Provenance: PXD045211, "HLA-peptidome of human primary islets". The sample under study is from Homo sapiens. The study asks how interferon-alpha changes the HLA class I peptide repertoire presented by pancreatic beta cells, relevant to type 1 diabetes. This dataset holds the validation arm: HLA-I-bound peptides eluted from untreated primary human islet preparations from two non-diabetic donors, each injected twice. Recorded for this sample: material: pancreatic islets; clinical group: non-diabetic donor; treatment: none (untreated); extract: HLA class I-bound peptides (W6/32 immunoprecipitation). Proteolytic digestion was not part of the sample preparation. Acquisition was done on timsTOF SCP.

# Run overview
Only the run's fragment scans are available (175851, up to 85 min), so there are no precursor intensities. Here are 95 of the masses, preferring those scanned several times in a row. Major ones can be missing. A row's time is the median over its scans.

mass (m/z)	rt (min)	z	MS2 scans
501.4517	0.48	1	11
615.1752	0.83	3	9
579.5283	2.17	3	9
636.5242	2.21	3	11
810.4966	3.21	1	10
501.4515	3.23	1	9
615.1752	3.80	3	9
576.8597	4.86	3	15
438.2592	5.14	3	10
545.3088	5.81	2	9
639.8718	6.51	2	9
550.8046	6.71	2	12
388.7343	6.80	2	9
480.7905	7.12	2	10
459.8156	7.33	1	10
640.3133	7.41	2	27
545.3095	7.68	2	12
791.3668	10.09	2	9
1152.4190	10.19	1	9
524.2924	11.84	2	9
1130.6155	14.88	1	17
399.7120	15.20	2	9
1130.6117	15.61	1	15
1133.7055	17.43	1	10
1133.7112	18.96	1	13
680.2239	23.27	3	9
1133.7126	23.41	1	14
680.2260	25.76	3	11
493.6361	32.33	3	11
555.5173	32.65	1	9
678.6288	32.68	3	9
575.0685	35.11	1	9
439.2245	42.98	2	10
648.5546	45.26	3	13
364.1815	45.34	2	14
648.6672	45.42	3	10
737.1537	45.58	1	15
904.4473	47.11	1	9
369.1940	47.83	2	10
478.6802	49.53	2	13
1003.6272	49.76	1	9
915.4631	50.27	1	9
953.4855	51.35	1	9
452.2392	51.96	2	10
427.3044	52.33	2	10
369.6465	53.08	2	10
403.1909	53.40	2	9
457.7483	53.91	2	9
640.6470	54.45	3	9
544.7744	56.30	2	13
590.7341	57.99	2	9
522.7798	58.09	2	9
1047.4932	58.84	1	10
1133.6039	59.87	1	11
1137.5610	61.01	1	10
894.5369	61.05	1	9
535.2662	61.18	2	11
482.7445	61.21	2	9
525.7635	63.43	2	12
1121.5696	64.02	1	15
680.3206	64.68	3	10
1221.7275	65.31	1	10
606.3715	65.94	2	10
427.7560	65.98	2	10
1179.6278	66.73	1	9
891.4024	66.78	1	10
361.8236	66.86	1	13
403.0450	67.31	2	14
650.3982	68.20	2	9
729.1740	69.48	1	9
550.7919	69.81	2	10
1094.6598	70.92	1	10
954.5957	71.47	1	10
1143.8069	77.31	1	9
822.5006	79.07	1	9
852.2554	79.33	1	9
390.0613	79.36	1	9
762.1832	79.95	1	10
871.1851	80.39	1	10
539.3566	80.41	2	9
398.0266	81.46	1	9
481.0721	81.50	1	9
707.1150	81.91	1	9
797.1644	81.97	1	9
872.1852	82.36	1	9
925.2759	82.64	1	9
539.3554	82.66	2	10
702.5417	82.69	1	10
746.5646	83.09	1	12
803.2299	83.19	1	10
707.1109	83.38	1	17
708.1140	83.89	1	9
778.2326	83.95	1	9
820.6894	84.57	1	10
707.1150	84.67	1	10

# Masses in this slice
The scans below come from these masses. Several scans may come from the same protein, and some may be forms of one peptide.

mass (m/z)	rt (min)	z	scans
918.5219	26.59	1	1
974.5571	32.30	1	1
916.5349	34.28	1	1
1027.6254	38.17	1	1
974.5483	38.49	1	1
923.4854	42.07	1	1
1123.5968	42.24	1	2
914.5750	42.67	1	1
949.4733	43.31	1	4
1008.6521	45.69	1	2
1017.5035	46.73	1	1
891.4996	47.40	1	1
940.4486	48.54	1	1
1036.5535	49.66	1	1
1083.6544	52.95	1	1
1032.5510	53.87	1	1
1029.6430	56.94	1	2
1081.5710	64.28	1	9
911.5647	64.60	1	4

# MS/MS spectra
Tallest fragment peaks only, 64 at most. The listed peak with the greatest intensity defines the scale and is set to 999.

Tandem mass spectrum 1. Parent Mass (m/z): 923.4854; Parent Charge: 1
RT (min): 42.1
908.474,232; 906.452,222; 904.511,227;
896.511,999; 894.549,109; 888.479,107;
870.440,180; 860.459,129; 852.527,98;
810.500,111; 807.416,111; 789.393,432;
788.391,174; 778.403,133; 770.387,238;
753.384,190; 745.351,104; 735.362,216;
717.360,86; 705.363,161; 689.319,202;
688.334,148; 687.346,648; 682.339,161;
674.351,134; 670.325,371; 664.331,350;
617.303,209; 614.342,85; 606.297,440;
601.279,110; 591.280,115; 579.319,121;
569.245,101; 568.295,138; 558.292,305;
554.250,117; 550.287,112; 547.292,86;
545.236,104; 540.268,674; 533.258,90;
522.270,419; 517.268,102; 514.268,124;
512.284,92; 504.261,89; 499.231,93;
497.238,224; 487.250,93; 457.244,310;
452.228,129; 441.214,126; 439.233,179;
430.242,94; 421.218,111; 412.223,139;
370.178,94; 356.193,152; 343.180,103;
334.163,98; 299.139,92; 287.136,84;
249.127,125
Ions assigned:
y_5: 568.295
y_6 +N: 682.339
y_7 +A: 753.384
b_4: 356.193
b_5 +T: 457.244
b_6 +T: 558.292
b_7 +F: 705.363
y_5-H2O: 550.287
y_6-H2O: 664.331
y_7-H2O: 735.362
b_5-H2O: 439.233
b_7-H2O: 687.346
b_7-NH3: 688.334
b_8-H2O: 788.391
b_8-NH3: 789.393
p-NH3: 906.452
int(ANT): 287.136
Suggested sequence: AVANTTFTV
Estimated confidence: confident
From: 3 beta-hydroxysteroid dehydrogenase type 7 (HSD3B7, Q9H2F3)

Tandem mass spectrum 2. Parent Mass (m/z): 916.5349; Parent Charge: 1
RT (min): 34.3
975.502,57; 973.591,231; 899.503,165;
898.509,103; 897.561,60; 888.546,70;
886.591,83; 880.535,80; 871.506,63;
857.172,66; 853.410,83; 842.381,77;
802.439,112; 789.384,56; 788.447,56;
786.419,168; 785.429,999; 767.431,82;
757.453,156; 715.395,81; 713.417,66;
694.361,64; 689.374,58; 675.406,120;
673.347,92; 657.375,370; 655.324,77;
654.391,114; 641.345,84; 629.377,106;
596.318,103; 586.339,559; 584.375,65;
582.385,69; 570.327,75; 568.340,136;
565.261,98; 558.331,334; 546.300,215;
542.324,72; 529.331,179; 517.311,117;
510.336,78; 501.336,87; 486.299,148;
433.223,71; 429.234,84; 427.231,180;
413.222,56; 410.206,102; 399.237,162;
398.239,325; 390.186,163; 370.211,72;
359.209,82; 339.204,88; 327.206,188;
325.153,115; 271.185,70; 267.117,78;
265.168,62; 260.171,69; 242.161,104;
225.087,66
Ions assigned:
y_6: 558.331
y_8 +MV: 788.447
b_3 +KMV: 359.209
b_6 +GGI: 586.339
b_7 +A: 657.375
b_8 +Q: 785.429
b_6-H2O: 568.340
b_8-H2O: 767.431
a_7: 629.377
p-H2O: 898.509
p-NH3: 899.503
int(VGGI): 327.206
int(GIAQ): 370.211
b_8 isotope: 786.419
Suggested sequence: KMVGGIAQI
Estimated confidence: fairly confident
Other candidates: KVMGGIAQI - doubtful
Two adjacent residues could be the other way round.
From: Talin-1 (TLN1, Q9Y490)

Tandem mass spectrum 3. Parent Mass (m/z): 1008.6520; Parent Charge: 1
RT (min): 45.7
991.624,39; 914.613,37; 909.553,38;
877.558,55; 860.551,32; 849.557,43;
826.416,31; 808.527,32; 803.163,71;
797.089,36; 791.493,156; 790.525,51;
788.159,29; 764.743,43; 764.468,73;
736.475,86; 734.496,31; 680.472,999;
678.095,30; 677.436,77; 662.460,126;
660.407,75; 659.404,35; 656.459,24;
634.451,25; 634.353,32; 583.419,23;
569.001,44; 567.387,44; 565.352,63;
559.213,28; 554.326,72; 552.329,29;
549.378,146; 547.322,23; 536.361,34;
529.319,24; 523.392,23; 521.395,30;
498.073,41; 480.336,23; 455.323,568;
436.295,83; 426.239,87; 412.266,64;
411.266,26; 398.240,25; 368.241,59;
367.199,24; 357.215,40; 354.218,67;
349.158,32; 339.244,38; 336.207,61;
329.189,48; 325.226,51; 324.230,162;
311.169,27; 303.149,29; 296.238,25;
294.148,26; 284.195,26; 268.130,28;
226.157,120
Ions assigned:
y_4: 455.323
y_5 +K: 583.419
y_6 +P: 680.472
y_7 +Q: 808.527
b_3 +SIQ: 329.189
b_4 +P: 426.239
b_5 +K: 554.326
b_7 +PL: 764.468
b_8 +L: 877.558
y_7-NH3: 791.493
b_6-NH3: 634.353
b_8-NH3: 860.551
a_4: 398.240
a_7: 736.475
a_8: 849.557
p-NH3: 991.624
int(PK): 226.157
int(PLL): 324.230
int(KPL): 339.244
int(QPK): 354.218
int(PKPL): 436.295
int(PKPLL): 549.378
Suggested sequence: SIQPKPLLL
Estimated confidence: confident
From: Cyclic AMP-dependent transcription factor ATF-6 alpha (ATF6, P18850)

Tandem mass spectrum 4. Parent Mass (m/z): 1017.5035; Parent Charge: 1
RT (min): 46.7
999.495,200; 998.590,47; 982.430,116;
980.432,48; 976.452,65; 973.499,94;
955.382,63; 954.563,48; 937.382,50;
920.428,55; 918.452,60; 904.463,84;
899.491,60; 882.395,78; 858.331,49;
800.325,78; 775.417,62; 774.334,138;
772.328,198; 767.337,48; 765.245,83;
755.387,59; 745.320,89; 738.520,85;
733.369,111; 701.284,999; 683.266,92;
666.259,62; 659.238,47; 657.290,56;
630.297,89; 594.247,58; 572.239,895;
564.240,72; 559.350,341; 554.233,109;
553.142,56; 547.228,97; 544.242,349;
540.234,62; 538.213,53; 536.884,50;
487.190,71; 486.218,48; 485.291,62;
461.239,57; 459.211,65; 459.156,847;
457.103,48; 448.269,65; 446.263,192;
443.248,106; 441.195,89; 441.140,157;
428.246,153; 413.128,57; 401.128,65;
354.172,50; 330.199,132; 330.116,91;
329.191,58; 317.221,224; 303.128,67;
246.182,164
Ions assigned:
y_2 +KV: 246.182
y_3 +A: 317.221
y_4 +E: 446.263
y_5 +I: 559.350
y_7 +SE: 775.417
b_3 +[Gln->pyro-Glu]-QMS: 330.116
b_4 +E: 459.156
b_5 +I: 572.239
b_6 +E: 701.284
b_7 +A: 772.328
y_4-H2O: 428.246
b_4-H2O: 441.140
b_5-H2O: 554.233
b_6-H2O: 683.266
b_8-H2O: 882.395
a_5: 544.242
p-H2O: 999.495
int(SEIE): 459.211
Suggested sequence: [Gln->pyro-Glu]-QMSEIEAKV
Estimated confidence: confident
From: Talin-1 (TLN1, Q9Y490)

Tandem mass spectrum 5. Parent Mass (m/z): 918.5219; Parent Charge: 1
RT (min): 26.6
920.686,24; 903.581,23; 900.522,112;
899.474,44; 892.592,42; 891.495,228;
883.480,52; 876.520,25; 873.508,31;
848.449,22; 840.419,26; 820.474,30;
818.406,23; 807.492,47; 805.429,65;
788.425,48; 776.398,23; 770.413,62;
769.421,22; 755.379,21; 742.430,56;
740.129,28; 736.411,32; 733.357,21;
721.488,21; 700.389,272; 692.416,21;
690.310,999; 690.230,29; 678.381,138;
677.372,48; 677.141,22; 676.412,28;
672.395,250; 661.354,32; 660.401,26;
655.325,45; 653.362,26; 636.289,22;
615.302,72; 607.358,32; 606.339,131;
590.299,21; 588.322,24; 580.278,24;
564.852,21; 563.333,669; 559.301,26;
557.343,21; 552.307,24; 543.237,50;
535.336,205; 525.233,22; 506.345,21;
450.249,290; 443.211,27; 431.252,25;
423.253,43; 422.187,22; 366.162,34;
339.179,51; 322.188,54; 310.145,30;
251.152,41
Ions assigned:
y_5: 606.339
y_6 +A: 677.372
y_7 +Q: 805.429
b_4: 450.249
b_5 +L: 563.333
b_6 +H: 700.389
y_5-H2O: 588.322
b_7-H2O: 769.421
b_7-NH3: 770.413
a_5: 535.336
a_6: 672.395
p-H2O: 900.522
int(AHL): 322.188
Suggested sequence: LQAHLHSL
Estimated confidence: confident
From: Cadherin-17 (CDH17, Q12864)

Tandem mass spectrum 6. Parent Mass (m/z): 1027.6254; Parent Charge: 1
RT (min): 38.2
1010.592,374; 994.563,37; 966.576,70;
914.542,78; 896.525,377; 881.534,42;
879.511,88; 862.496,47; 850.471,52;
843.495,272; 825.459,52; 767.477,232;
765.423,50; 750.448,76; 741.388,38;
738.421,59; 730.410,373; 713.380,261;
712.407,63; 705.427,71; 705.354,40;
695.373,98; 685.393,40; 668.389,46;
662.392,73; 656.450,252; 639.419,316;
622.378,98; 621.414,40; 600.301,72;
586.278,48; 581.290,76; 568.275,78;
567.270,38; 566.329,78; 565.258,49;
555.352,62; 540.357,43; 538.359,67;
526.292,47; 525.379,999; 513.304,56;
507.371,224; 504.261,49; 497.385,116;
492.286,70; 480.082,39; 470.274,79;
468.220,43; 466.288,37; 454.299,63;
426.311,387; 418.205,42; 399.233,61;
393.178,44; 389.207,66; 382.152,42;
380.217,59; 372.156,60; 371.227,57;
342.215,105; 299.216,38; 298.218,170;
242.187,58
Ions assigned:
y_3 +QEL: 389.207
y_6 +KVN: 730.410
y_7 +L: 843.495
b_3 +ALL: 298.218
b_4 +K: 426.311
b_5 +V: 525.379
b_6 +N: 639.419
b_7 +Q: 767.477
b_8 +E: 896.525
y_6-H2O: 712.407
y_6-NH3: 713.380
b_5-H2O: 507.371
b_6-H2O: 621.414
b_6-NH3: 622.378
b_7-NH3: 750.448
b_8-NH3: 879.511
a_5: 497.385
p-NH3: 1010.592
int(LK): 242.187
int(KVN): 342.215
int(NQE): 372.156
int(KVNQ): 470.274
b_3 isotope: 299.216
Suggested sequence: ALLKVNQEL
Estimated confidence: confident
From: Sorting and assembly machinery component 50 homolog (SAMM50, Q9Y512)

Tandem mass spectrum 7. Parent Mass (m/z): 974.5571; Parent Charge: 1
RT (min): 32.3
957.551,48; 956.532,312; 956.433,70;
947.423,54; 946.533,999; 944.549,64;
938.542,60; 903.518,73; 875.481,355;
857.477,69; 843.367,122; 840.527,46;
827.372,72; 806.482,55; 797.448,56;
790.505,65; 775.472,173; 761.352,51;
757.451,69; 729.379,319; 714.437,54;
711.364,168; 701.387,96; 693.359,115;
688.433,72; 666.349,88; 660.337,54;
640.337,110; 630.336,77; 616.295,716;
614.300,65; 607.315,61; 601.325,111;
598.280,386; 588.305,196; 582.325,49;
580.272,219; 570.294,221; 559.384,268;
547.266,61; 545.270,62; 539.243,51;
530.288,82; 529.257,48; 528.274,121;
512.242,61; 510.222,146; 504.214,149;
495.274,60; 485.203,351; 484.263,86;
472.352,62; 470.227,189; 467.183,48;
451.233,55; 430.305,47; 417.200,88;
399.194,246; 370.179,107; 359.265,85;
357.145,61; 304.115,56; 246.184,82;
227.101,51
Ions assigned:
y_2 +KV: 246.184
y_3 +L: 359.265
y_4 +I: 472.352
y_5 +S: 559.384
y_6 +E: 688.433
y_7 +S: 775.472
y_8 +Q: 903.518
b_6: 616.295
b_7 +L: 729.379
b_8 +K: 857.477
y_7-H2O: 757.451
b_5-H2O: 485.203
b_6-H2O: 598.280
b_7-H2O: 711.364
a_6: 588.305
a_7: 701.387
p-H2O: 956.532
int(SES): 304.115
int(SESI): 417.200
p-H2O isotope: 957.551
Suggested sequence: AQSESILKV
Estimated confidence: confident
From: Inverted formin-2 (INF2, Q27J81)

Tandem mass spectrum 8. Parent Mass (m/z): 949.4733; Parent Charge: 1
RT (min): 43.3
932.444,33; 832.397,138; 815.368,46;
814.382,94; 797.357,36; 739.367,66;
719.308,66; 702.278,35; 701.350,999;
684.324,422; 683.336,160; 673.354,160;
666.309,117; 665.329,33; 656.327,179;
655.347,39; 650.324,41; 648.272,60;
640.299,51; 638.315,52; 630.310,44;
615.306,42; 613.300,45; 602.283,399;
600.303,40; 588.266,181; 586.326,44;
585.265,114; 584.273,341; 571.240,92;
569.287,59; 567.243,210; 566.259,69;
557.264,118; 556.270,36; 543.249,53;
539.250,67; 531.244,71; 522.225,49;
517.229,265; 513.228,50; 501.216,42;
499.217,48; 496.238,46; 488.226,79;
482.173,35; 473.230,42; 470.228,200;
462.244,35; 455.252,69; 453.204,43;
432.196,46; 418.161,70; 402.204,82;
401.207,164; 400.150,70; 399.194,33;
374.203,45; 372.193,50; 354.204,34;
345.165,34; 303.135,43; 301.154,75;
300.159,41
Ions assigned:
y_4: 462.244
y_6 +TS: 650.324
b_3 +ALD: 300.159
b_4 +T: 401.207
b_6 +SN: 602.283
b_7 +V: 701.350
b_8 +M: 832.397
b_5-H2O: 470.228
b_6-H2O: 584.273
b_6-NH3: 585.265
b_7-H2O: 683.336
b_7-NH3: 684.324
b_8-H2O: 814.382
b_8-NH3: 815.368
a_7: 673.354
p-NH3: 932.444
int(SNV): 301.154
int(TSN): 303.135
int(NVM): 345.165
int(TSNV): 402.204
int(DTSN): 418.161
int(SNVM): 432.196
Suggested sequence: ALDTSNVMV
Estimated confidence: confident
From: Inverted formin-2 (INF2, Q27J81)

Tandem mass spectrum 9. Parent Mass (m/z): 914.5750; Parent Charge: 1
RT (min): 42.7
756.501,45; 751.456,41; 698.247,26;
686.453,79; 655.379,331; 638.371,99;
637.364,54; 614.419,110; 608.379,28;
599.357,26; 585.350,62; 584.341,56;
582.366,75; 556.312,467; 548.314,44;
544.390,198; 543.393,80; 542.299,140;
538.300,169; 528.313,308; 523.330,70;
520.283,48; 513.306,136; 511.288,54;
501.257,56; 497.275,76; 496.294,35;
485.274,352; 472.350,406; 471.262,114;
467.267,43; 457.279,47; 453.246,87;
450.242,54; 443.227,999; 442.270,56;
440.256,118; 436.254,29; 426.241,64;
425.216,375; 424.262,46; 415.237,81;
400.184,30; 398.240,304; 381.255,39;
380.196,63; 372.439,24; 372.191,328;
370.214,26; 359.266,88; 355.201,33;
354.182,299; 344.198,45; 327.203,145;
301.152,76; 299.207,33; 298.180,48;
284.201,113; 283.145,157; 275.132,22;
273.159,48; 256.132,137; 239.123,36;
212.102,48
Ions assigned:
y_3 +VLK: 359.266
y_4 +L: 472.350
y_5 +A: 543.393
y_6 +A: 614.419
y_8 +AA: 756.501
b_4: 301.152
b_5 +A: 372.191
b_6 +A: 443.227
b_7 +L: 556.312
b_8 +V: 655.379
b_5-H2O: 354.182
b_6-H2O: 425.216
b_7-H2O: 538.300
b_8-H2O: 637.364
a_4: 273.159
a_5: 344.198
a_6: 415.237
a_7: 528.313
int(ALV): 284.201
int(AAAL): 327.203
Suggested sequence: ASAAAALVLK
Estimated confidence: confident
From: Talin-1 (TLN1, Q9Y490)

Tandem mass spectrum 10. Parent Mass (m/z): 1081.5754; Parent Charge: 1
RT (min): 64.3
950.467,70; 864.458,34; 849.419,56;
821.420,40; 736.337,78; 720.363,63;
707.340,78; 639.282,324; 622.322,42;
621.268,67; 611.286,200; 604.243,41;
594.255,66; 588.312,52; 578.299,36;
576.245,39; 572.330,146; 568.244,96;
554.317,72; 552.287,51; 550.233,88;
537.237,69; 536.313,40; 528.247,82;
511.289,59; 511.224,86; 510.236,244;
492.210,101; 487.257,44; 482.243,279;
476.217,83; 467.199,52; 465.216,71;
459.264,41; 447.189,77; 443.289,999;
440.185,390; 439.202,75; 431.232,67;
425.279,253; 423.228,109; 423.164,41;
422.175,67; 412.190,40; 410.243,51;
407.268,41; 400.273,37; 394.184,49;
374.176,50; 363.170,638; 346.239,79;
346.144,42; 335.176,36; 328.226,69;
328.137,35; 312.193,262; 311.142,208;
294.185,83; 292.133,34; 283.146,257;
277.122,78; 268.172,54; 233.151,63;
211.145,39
Ions assigned:
y_2 +TL: 233.151
y_3 +L: 346.239
y_4 +P: 443.289
y_5 +E: 572.330
b_3 +AQY: 363.170
b_4 +F: 510.236
b_5 +E: 639.282
b_6 +P: 736.337
b_7 +L: 849.419
b_8 +T: 950.467
y_3-H2O: 328.226
y_4-H2O: 425.279
y_5-H2O: 554.317
y_7-H2O: 864.458
b_5-H2O: 621.268
a_3: 335.176
a_4: 482.243
a_5: 611.286
a_7: 821.420
int(PL): 211.145
int(FE): 277.122
int(YF-CO): 283.146
int(QY): 292.133
int(PLT-H2O): 294.185
int(YF): 311.142
int(PLT): 312.193
int(FEP): 374.176
int(YFE-H2O): 422.175
int(QYF): 439.202
int(YFE): 440.185
int(FEPL): 487.257
int(YFEP): 537.237
int(QYFE): 568.244
Suggested sequence: AQYFEPLTL
Estimated confidence: confident
From: Talin-1 (TLN1, Q9Y490)

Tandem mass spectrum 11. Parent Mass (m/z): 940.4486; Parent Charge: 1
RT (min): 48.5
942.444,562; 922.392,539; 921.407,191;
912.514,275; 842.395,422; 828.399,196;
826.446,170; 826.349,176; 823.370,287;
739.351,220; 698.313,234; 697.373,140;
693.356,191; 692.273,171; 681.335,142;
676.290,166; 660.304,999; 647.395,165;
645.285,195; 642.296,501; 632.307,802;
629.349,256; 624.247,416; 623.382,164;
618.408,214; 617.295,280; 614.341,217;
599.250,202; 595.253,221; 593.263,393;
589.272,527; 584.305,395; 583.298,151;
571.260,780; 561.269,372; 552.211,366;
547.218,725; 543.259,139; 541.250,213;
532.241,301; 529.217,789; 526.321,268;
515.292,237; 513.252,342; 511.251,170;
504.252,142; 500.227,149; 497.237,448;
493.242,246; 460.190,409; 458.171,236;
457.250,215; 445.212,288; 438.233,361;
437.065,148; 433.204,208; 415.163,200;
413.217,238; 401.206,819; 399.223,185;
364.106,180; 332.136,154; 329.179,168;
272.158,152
Ions assigned:
b_3 +SIA: 272.158
b_4 +E: 401.206
b_5 +M: 532.241
b_6 +G: 589.272
b_7 +A: 660.304
b_8 +Y: 823.370
b_6-H2O: 571.260
b_7-H2O: 642.296
a_5: 504.252
a_6: 561.269
a_7: 632.307
int(IAEM): 445.212
Suggested sequence: SIAEMGAYV
Estimated confidence: confident
From: Eukaryotic translation initiation factor 2 subunit 1 (EIF2S1, P05198)

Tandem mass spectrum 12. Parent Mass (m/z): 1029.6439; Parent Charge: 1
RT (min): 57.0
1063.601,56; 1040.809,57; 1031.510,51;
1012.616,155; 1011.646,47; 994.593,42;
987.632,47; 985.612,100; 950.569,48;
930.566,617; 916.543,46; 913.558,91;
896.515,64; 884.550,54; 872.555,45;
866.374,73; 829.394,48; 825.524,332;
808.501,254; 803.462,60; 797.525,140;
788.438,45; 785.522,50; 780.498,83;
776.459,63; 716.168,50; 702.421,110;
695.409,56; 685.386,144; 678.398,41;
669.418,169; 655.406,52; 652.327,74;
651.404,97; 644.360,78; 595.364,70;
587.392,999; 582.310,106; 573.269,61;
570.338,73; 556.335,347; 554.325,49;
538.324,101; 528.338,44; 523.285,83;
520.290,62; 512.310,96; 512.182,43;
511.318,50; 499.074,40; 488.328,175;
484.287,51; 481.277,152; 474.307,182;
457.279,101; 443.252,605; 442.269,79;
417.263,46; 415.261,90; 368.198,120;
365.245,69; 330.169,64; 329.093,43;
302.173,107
Ions assigned:
y_4: 474.307
y_5 +L: 587.392
y_6 +D: 702.421
y_7 +T: 803.462
y_8 +I: 916.543
b_4: 443.252
b_5 +L: 556.335
b_6 +L: 669.418
b_7 +R: 825.524
y_4-NH3: 457.279
y_6-NH3: 685.386
b_5-H2O: 538.324
b_6-H2O: 651.404
b_7-NH3: 808.501
a_4: 415.261
a_5: 528.338
a_7: 797.525
p-NH3: 1012.616
int(ITD): 330.169
Suggested sequence: IITDLLRSV
Estimated confidence: confident
From: Far upstream element-binding protein 1 (FUBP1, Q96AE4)

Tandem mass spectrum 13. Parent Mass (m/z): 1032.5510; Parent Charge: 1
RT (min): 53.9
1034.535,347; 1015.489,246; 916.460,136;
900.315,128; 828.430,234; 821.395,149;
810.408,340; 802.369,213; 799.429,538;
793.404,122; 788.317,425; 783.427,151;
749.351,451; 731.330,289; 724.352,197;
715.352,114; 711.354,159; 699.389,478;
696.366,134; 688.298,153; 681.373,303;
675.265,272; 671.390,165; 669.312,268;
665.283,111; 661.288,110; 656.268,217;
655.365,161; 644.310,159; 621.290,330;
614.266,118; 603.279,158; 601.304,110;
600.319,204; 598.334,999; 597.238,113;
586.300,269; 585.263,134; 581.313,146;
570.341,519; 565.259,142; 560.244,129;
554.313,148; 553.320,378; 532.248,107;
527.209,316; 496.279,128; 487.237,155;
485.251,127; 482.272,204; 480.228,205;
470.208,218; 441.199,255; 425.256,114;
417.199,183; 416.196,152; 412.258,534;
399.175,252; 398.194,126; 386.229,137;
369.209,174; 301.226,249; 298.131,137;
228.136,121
Ions assigned:
y_5: 621.290
y_6 +Q: 749.351
b_4: 412.258
b_5 +W: 598.334
b_6 +T: 699.389
b_7 +E: 828.430
y_4-H2O: 417.199
y_5-H2O: 603.279
b_5-NH3: 581.313
b_6-H2O: 681.373
a_5: 570.341
a_6: 671.390
int(QWT): 416.196
Suggested sequence: ALVQWTESV
Estimated confidence: confident
From: Probable phospholipid-transporting ATPase IIA (ATP9A, O75110) (or a close relative)

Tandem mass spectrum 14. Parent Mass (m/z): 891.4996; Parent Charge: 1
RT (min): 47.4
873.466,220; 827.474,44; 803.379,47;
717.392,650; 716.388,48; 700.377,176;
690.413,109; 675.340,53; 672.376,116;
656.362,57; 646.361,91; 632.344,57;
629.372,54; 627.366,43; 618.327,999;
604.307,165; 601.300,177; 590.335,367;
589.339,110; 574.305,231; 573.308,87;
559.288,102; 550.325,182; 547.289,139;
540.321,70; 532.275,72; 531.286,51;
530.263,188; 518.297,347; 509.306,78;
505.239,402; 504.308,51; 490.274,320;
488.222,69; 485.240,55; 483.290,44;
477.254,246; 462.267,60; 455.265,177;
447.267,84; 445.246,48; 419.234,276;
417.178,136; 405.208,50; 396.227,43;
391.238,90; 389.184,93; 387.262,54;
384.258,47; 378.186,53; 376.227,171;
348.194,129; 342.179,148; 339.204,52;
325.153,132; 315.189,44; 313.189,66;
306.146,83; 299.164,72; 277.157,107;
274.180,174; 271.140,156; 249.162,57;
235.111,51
Ions assigned:
y_3 +VGV: 274.180
y_4 +L: 387.262
y_5 +Y: 550.325
b_3 +AQA: 271.140
b_4 +A: 342.179
b_5 +Y: 505.239
b_6 +L: 618.327
b_7 +V: 717.392
b_4-NH3: 325.153
b_5-NH3: 488.222
b_6-NH3: 601.300
b_7-NH3: 700.377
a_5: 477.254
a_6: 590.335
int(AAY): 306.146
int(AYL): 348.194
int(YLV): 376.227
int(AAYL): 419.234
int(AYLV): 447.267
Suggested sequence: AQAAYLVGV
Estimated confidence: confident
From: Talin-1 (TLN1, Q9Y490)

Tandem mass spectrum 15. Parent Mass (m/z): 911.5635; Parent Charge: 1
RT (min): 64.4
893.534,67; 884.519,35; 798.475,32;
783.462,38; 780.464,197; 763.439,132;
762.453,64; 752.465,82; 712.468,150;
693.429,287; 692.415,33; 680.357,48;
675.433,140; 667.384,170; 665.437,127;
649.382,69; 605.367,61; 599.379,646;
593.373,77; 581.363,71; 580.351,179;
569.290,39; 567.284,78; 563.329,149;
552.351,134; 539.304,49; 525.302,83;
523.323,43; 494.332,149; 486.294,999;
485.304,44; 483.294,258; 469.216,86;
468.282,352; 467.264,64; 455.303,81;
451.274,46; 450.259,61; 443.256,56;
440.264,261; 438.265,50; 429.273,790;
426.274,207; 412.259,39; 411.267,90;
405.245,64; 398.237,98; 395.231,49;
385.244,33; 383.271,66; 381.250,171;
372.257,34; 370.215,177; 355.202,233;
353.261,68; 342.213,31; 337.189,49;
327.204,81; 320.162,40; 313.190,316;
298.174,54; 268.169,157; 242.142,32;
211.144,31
Ions assigned:
y_4: 429.273
y_5 +G: 486.294
y_6 +L: 599.379
y_7 +I: 712.468
b_3 +AQI: 313.190
b_4 +L: 426.274
b_5 +G: 483.294
b_6 +P: 580.351
b_7 +L: 693.429
b_8 +S: 780.464
y_4-H2O: 411.267
y_5-H2O: 468.282
y_6-H2O: 581.363
b_6-NH3: 563.329
b_8-H2O: 762.453
b_8-NH3: 763.439
a_5: 455.303
a_6: 552.351
a_7: 665.437
a_8: 752.465
int(PL): 211.144
int(LGP): 268.169
int(PLS): 298.174
int(GPLS): 355.202
int(ILGP): 381.250
int(QILG): 412.259
Suggested sequence: AQILGPLSI
Estimated confidence: confident
From: Ubiquitin-associated domain-containing protein 2 (UBAC2, Q8NBM4)

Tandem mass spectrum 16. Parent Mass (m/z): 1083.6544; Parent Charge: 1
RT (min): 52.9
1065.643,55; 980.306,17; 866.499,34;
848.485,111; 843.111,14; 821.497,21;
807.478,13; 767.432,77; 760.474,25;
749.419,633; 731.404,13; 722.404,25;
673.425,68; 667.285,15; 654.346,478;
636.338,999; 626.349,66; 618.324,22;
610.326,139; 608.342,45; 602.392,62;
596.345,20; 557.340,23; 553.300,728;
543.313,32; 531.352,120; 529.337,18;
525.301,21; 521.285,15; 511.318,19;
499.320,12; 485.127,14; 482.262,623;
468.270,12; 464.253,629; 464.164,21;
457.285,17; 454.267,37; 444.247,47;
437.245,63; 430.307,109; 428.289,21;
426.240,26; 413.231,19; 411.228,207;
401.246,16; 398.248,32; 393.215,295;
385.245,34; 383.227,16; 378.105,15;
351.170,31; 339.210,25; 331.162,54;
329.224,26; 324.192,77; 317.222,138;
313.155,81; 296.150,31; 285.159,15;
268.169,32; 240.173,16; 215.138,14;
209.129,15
Ions assigned:
y_3 +VAK: 317.222
y_4 +I: 430.307
y_5 +T: 531.352
y_6 +A: 602.392
y_7 +A: 673.425
b_3 +[Gln->pyro-Glu]-QVL: 324.192
b_4 +S: 411.228
b_5 +A: 482.262
b_6 +A: 553.300
b_7 +T: 654.346
b_8 +I: 767.432
b_9 +V: 866.499
b_5-H2O: 464.253
b_7-H2O: 636.338
b_8-H2O: 749.419
b_9-H2O: 848.485
a_4: 383.227
a_5: 454.267
a_6: 525.301
a_7: 626.349
p-H2O: 1065.643
int(TI): 215.138
int(SAAT): 331.162
int(ATIV): 385.245
Suggested sequence: [Gln->pyro-Glu]-QVLSAATIVAK
Estimated confidence: confident
From: Talin-1 (TLN1, Q9Y490) (or a close relative)

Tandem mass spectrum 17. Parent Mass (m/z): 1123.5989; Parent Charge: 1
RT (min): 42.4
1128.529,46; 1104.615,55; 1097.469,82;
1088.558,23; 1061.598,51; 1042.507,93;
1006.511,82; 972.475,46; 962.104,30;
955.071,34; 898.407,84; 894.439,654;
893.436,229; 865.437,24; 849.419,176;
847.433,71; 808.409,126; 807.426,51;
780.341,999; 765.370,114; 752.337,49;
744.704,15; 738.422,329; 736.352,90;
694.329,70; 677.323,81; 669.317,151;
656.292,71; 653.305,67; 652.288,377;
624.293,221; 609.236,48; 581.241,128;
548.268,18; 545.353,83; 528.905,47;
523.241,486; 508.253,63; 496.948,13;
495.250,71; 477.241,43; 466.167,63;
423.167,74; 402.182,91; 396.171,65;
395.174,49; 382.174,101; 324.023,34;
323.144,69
Ions assigned:
y_6: 738.422
b_4: 523.241
b_5 +E: 652.288
b_6 +Q: 780.341
b_7 +I: 893.436
b_8 +L: 1006.511
a_4: 495.250
a_5: 624.293
a_7: 865.437
int(HEQ): 395.174
int(HEQI): 508.253
int(QWHE): 581.241
Suggested sequence: AQWHEQILV
Estimated confidence: fairly confident
From: Arrestin domain-containing protein 1 (ARRDC1, Q8N5I2)

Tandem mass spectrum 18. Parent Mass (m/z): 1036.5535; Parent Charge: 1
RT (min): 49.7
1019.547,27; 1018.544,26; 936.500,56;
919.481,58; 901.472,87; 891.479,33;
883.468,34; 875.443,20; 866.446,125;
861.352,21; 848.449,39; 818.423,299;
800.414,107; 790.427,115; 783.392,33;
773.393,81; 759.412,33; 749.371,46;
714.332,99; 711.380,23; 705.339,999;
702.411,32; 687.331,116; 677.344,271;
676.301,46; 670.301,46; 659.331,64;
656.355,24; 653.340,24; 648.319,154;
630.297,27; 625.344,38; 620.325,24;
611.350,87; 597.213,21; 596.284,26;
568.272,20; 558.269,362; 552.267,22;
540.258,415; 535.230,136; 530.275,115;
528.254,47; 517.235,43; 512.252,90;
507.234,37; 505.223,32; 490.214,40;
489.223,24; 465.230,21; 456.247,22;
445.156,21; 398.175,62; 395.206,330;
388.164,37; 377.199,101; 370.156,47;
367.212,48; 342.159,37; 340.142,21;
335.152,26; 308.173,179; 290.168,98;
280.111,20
Ions assigned:
y_7: 866.446
b_3 +GLH: 308.173
b_4 +S: 395.206
b_5 +Y: 558.269
b_6 +F: 705.339
b_7 +I: 818.423
y_6-H2O: 711.380
b_4-H2O: 377.199
b_5-H2O: 540.258
b_6-H2O: 687.331
b_7-H2O: 800.414
a_4: 367.212
a_5: 530.275
a_6: 677.344
a_7: 790.427
p-H2O: 1018.544
int(HSY-H2O): 370.156
int(HSY): 388.164
int(SYF): 398.175
int(HSYF): 535.230
p-H2O isotope: 1019.547
Suggested sequence: GLHSYFITV
Estimated confidence: confident
From: Protein FAM135A (FAM135A, Q9P2D6)

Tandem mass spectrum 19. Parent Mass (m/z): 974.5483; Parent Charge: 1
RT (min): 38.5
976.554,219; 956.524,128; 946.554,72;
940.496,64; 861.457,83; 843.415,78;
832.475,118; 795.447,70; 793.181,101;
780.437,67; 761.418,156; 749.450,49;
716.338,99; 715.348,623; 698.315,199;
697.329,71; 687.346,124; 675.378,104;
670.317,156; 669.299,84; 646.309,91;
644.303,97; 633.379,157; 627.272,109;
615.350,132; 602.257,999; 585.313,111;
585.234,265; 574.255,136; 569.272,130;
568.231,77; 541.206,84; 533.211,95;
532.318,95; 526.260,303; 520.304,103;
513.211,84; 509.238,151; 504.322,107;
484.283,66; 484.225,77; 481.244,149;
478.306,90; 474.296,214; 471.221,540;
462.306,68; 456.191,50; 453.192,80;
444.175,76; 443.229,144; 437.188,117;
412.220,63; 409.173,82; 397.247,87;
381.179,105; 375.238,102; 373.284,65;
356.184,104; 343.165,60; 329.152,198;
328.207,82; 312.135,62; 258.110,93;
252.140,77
Ions assigned:
y_3 +LKI: 373.284
y_4 +M: 504.322
y_6 +EQ: 761.418
y_7 +A: 832.475
b_4: 343.165
b_5 +Q: 471.221
b_6 +M: 602.257
b_7 +L: 715.348
b_8 +K: 843.415
y_5-NH3: 615.350
b_5-H2O: 453.192
b_6-NH3: 585.234
b_7-H2O: 697.329
b_7-NH3: 698.315
a_5: 443.229
a_7: 687.346
p-H2O: 956.524
int(EQ): 258.110
int(AEQ): 329.152
Suggested sequence: AAAEQMLKI
Estimated confidence: fairly confident
From: DENN domain-containing protein 10 (DENND10, Q8TCE6) (or a close relative)

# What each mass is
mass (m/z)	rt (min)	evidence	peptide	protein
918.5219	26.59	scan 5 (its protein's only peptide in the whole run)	LQAHLHSL	CDH17 (rests on one peptide)
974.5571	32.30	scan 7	AQSESILKV	INF2
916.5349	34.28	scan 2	KMVGGIAQI	TLN1
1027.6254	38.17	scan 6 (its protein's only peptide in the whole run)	ALLKVNQEL	SAMM50 (rests on one peptide)
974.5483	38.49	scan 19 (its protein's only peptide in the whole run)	AAAEQMLKI	DENND10 (or a close relative) (rests on one peptide)
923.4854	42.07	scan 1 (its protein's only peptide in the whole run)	AVANTTFTV	HSD3B7 (rests on one peptide)
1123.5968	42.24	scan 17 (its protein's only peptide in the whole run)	AQWHEQILV	ARRDC1 (rests on one peptide)
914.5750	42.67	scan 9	ASAAAALVLK	TLN1
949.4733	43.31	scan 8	ALDTSNVMV	INF2
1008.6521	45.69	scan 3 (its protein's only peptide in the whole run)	SIQPKPLLL	ATF6 (rests on one peptide)
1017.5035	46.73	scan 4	[Gln->pyro-Glu]-QMSEIEAKV	TLN1
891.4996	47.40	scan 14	AQAAYLVGV	TLN1
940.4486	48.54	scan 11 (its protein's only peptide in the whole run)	SIAEMGAYV	EIF2S1 (rests on one peptide)
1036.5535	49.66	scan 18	GLHSYFITV	FAM135A
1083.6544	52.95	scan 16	[Gln->pyro-Glu]-QVLSAATIVAK	TLN1 (or a close relative)
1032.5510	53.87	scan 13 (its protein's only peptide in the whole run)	ALVQWTESV	ATP9A (or a close relative) (rests on one peptide)
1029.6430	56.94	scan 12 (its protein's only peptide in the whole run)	IITDLLRSV	FUBP1 (rests on one peptide)
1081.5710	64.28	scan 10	AQYFEPLTL	TLN1
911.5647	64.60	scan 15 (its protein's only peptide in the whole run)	AQILGPLSI	UBAC2 (rests on one peptide)

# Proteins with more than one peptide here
- Scans 2, 4, 9, 10, 14 and 16: 6 peptides of Talin-1 (TLN1, Q9Y490). These scans cover residues 288-296, 676-685, 1441-1449, 1490-1500, 1735-1743 and 2493-2501 of its 2541 residues. 1 of the peptides could also come from a close relative.
- Scans 7 and 8: 2 peptides of Inverted formin-2 (INF2, Q27J81). These scans cover residues 131-139 and 400-408 of its 1249 residues.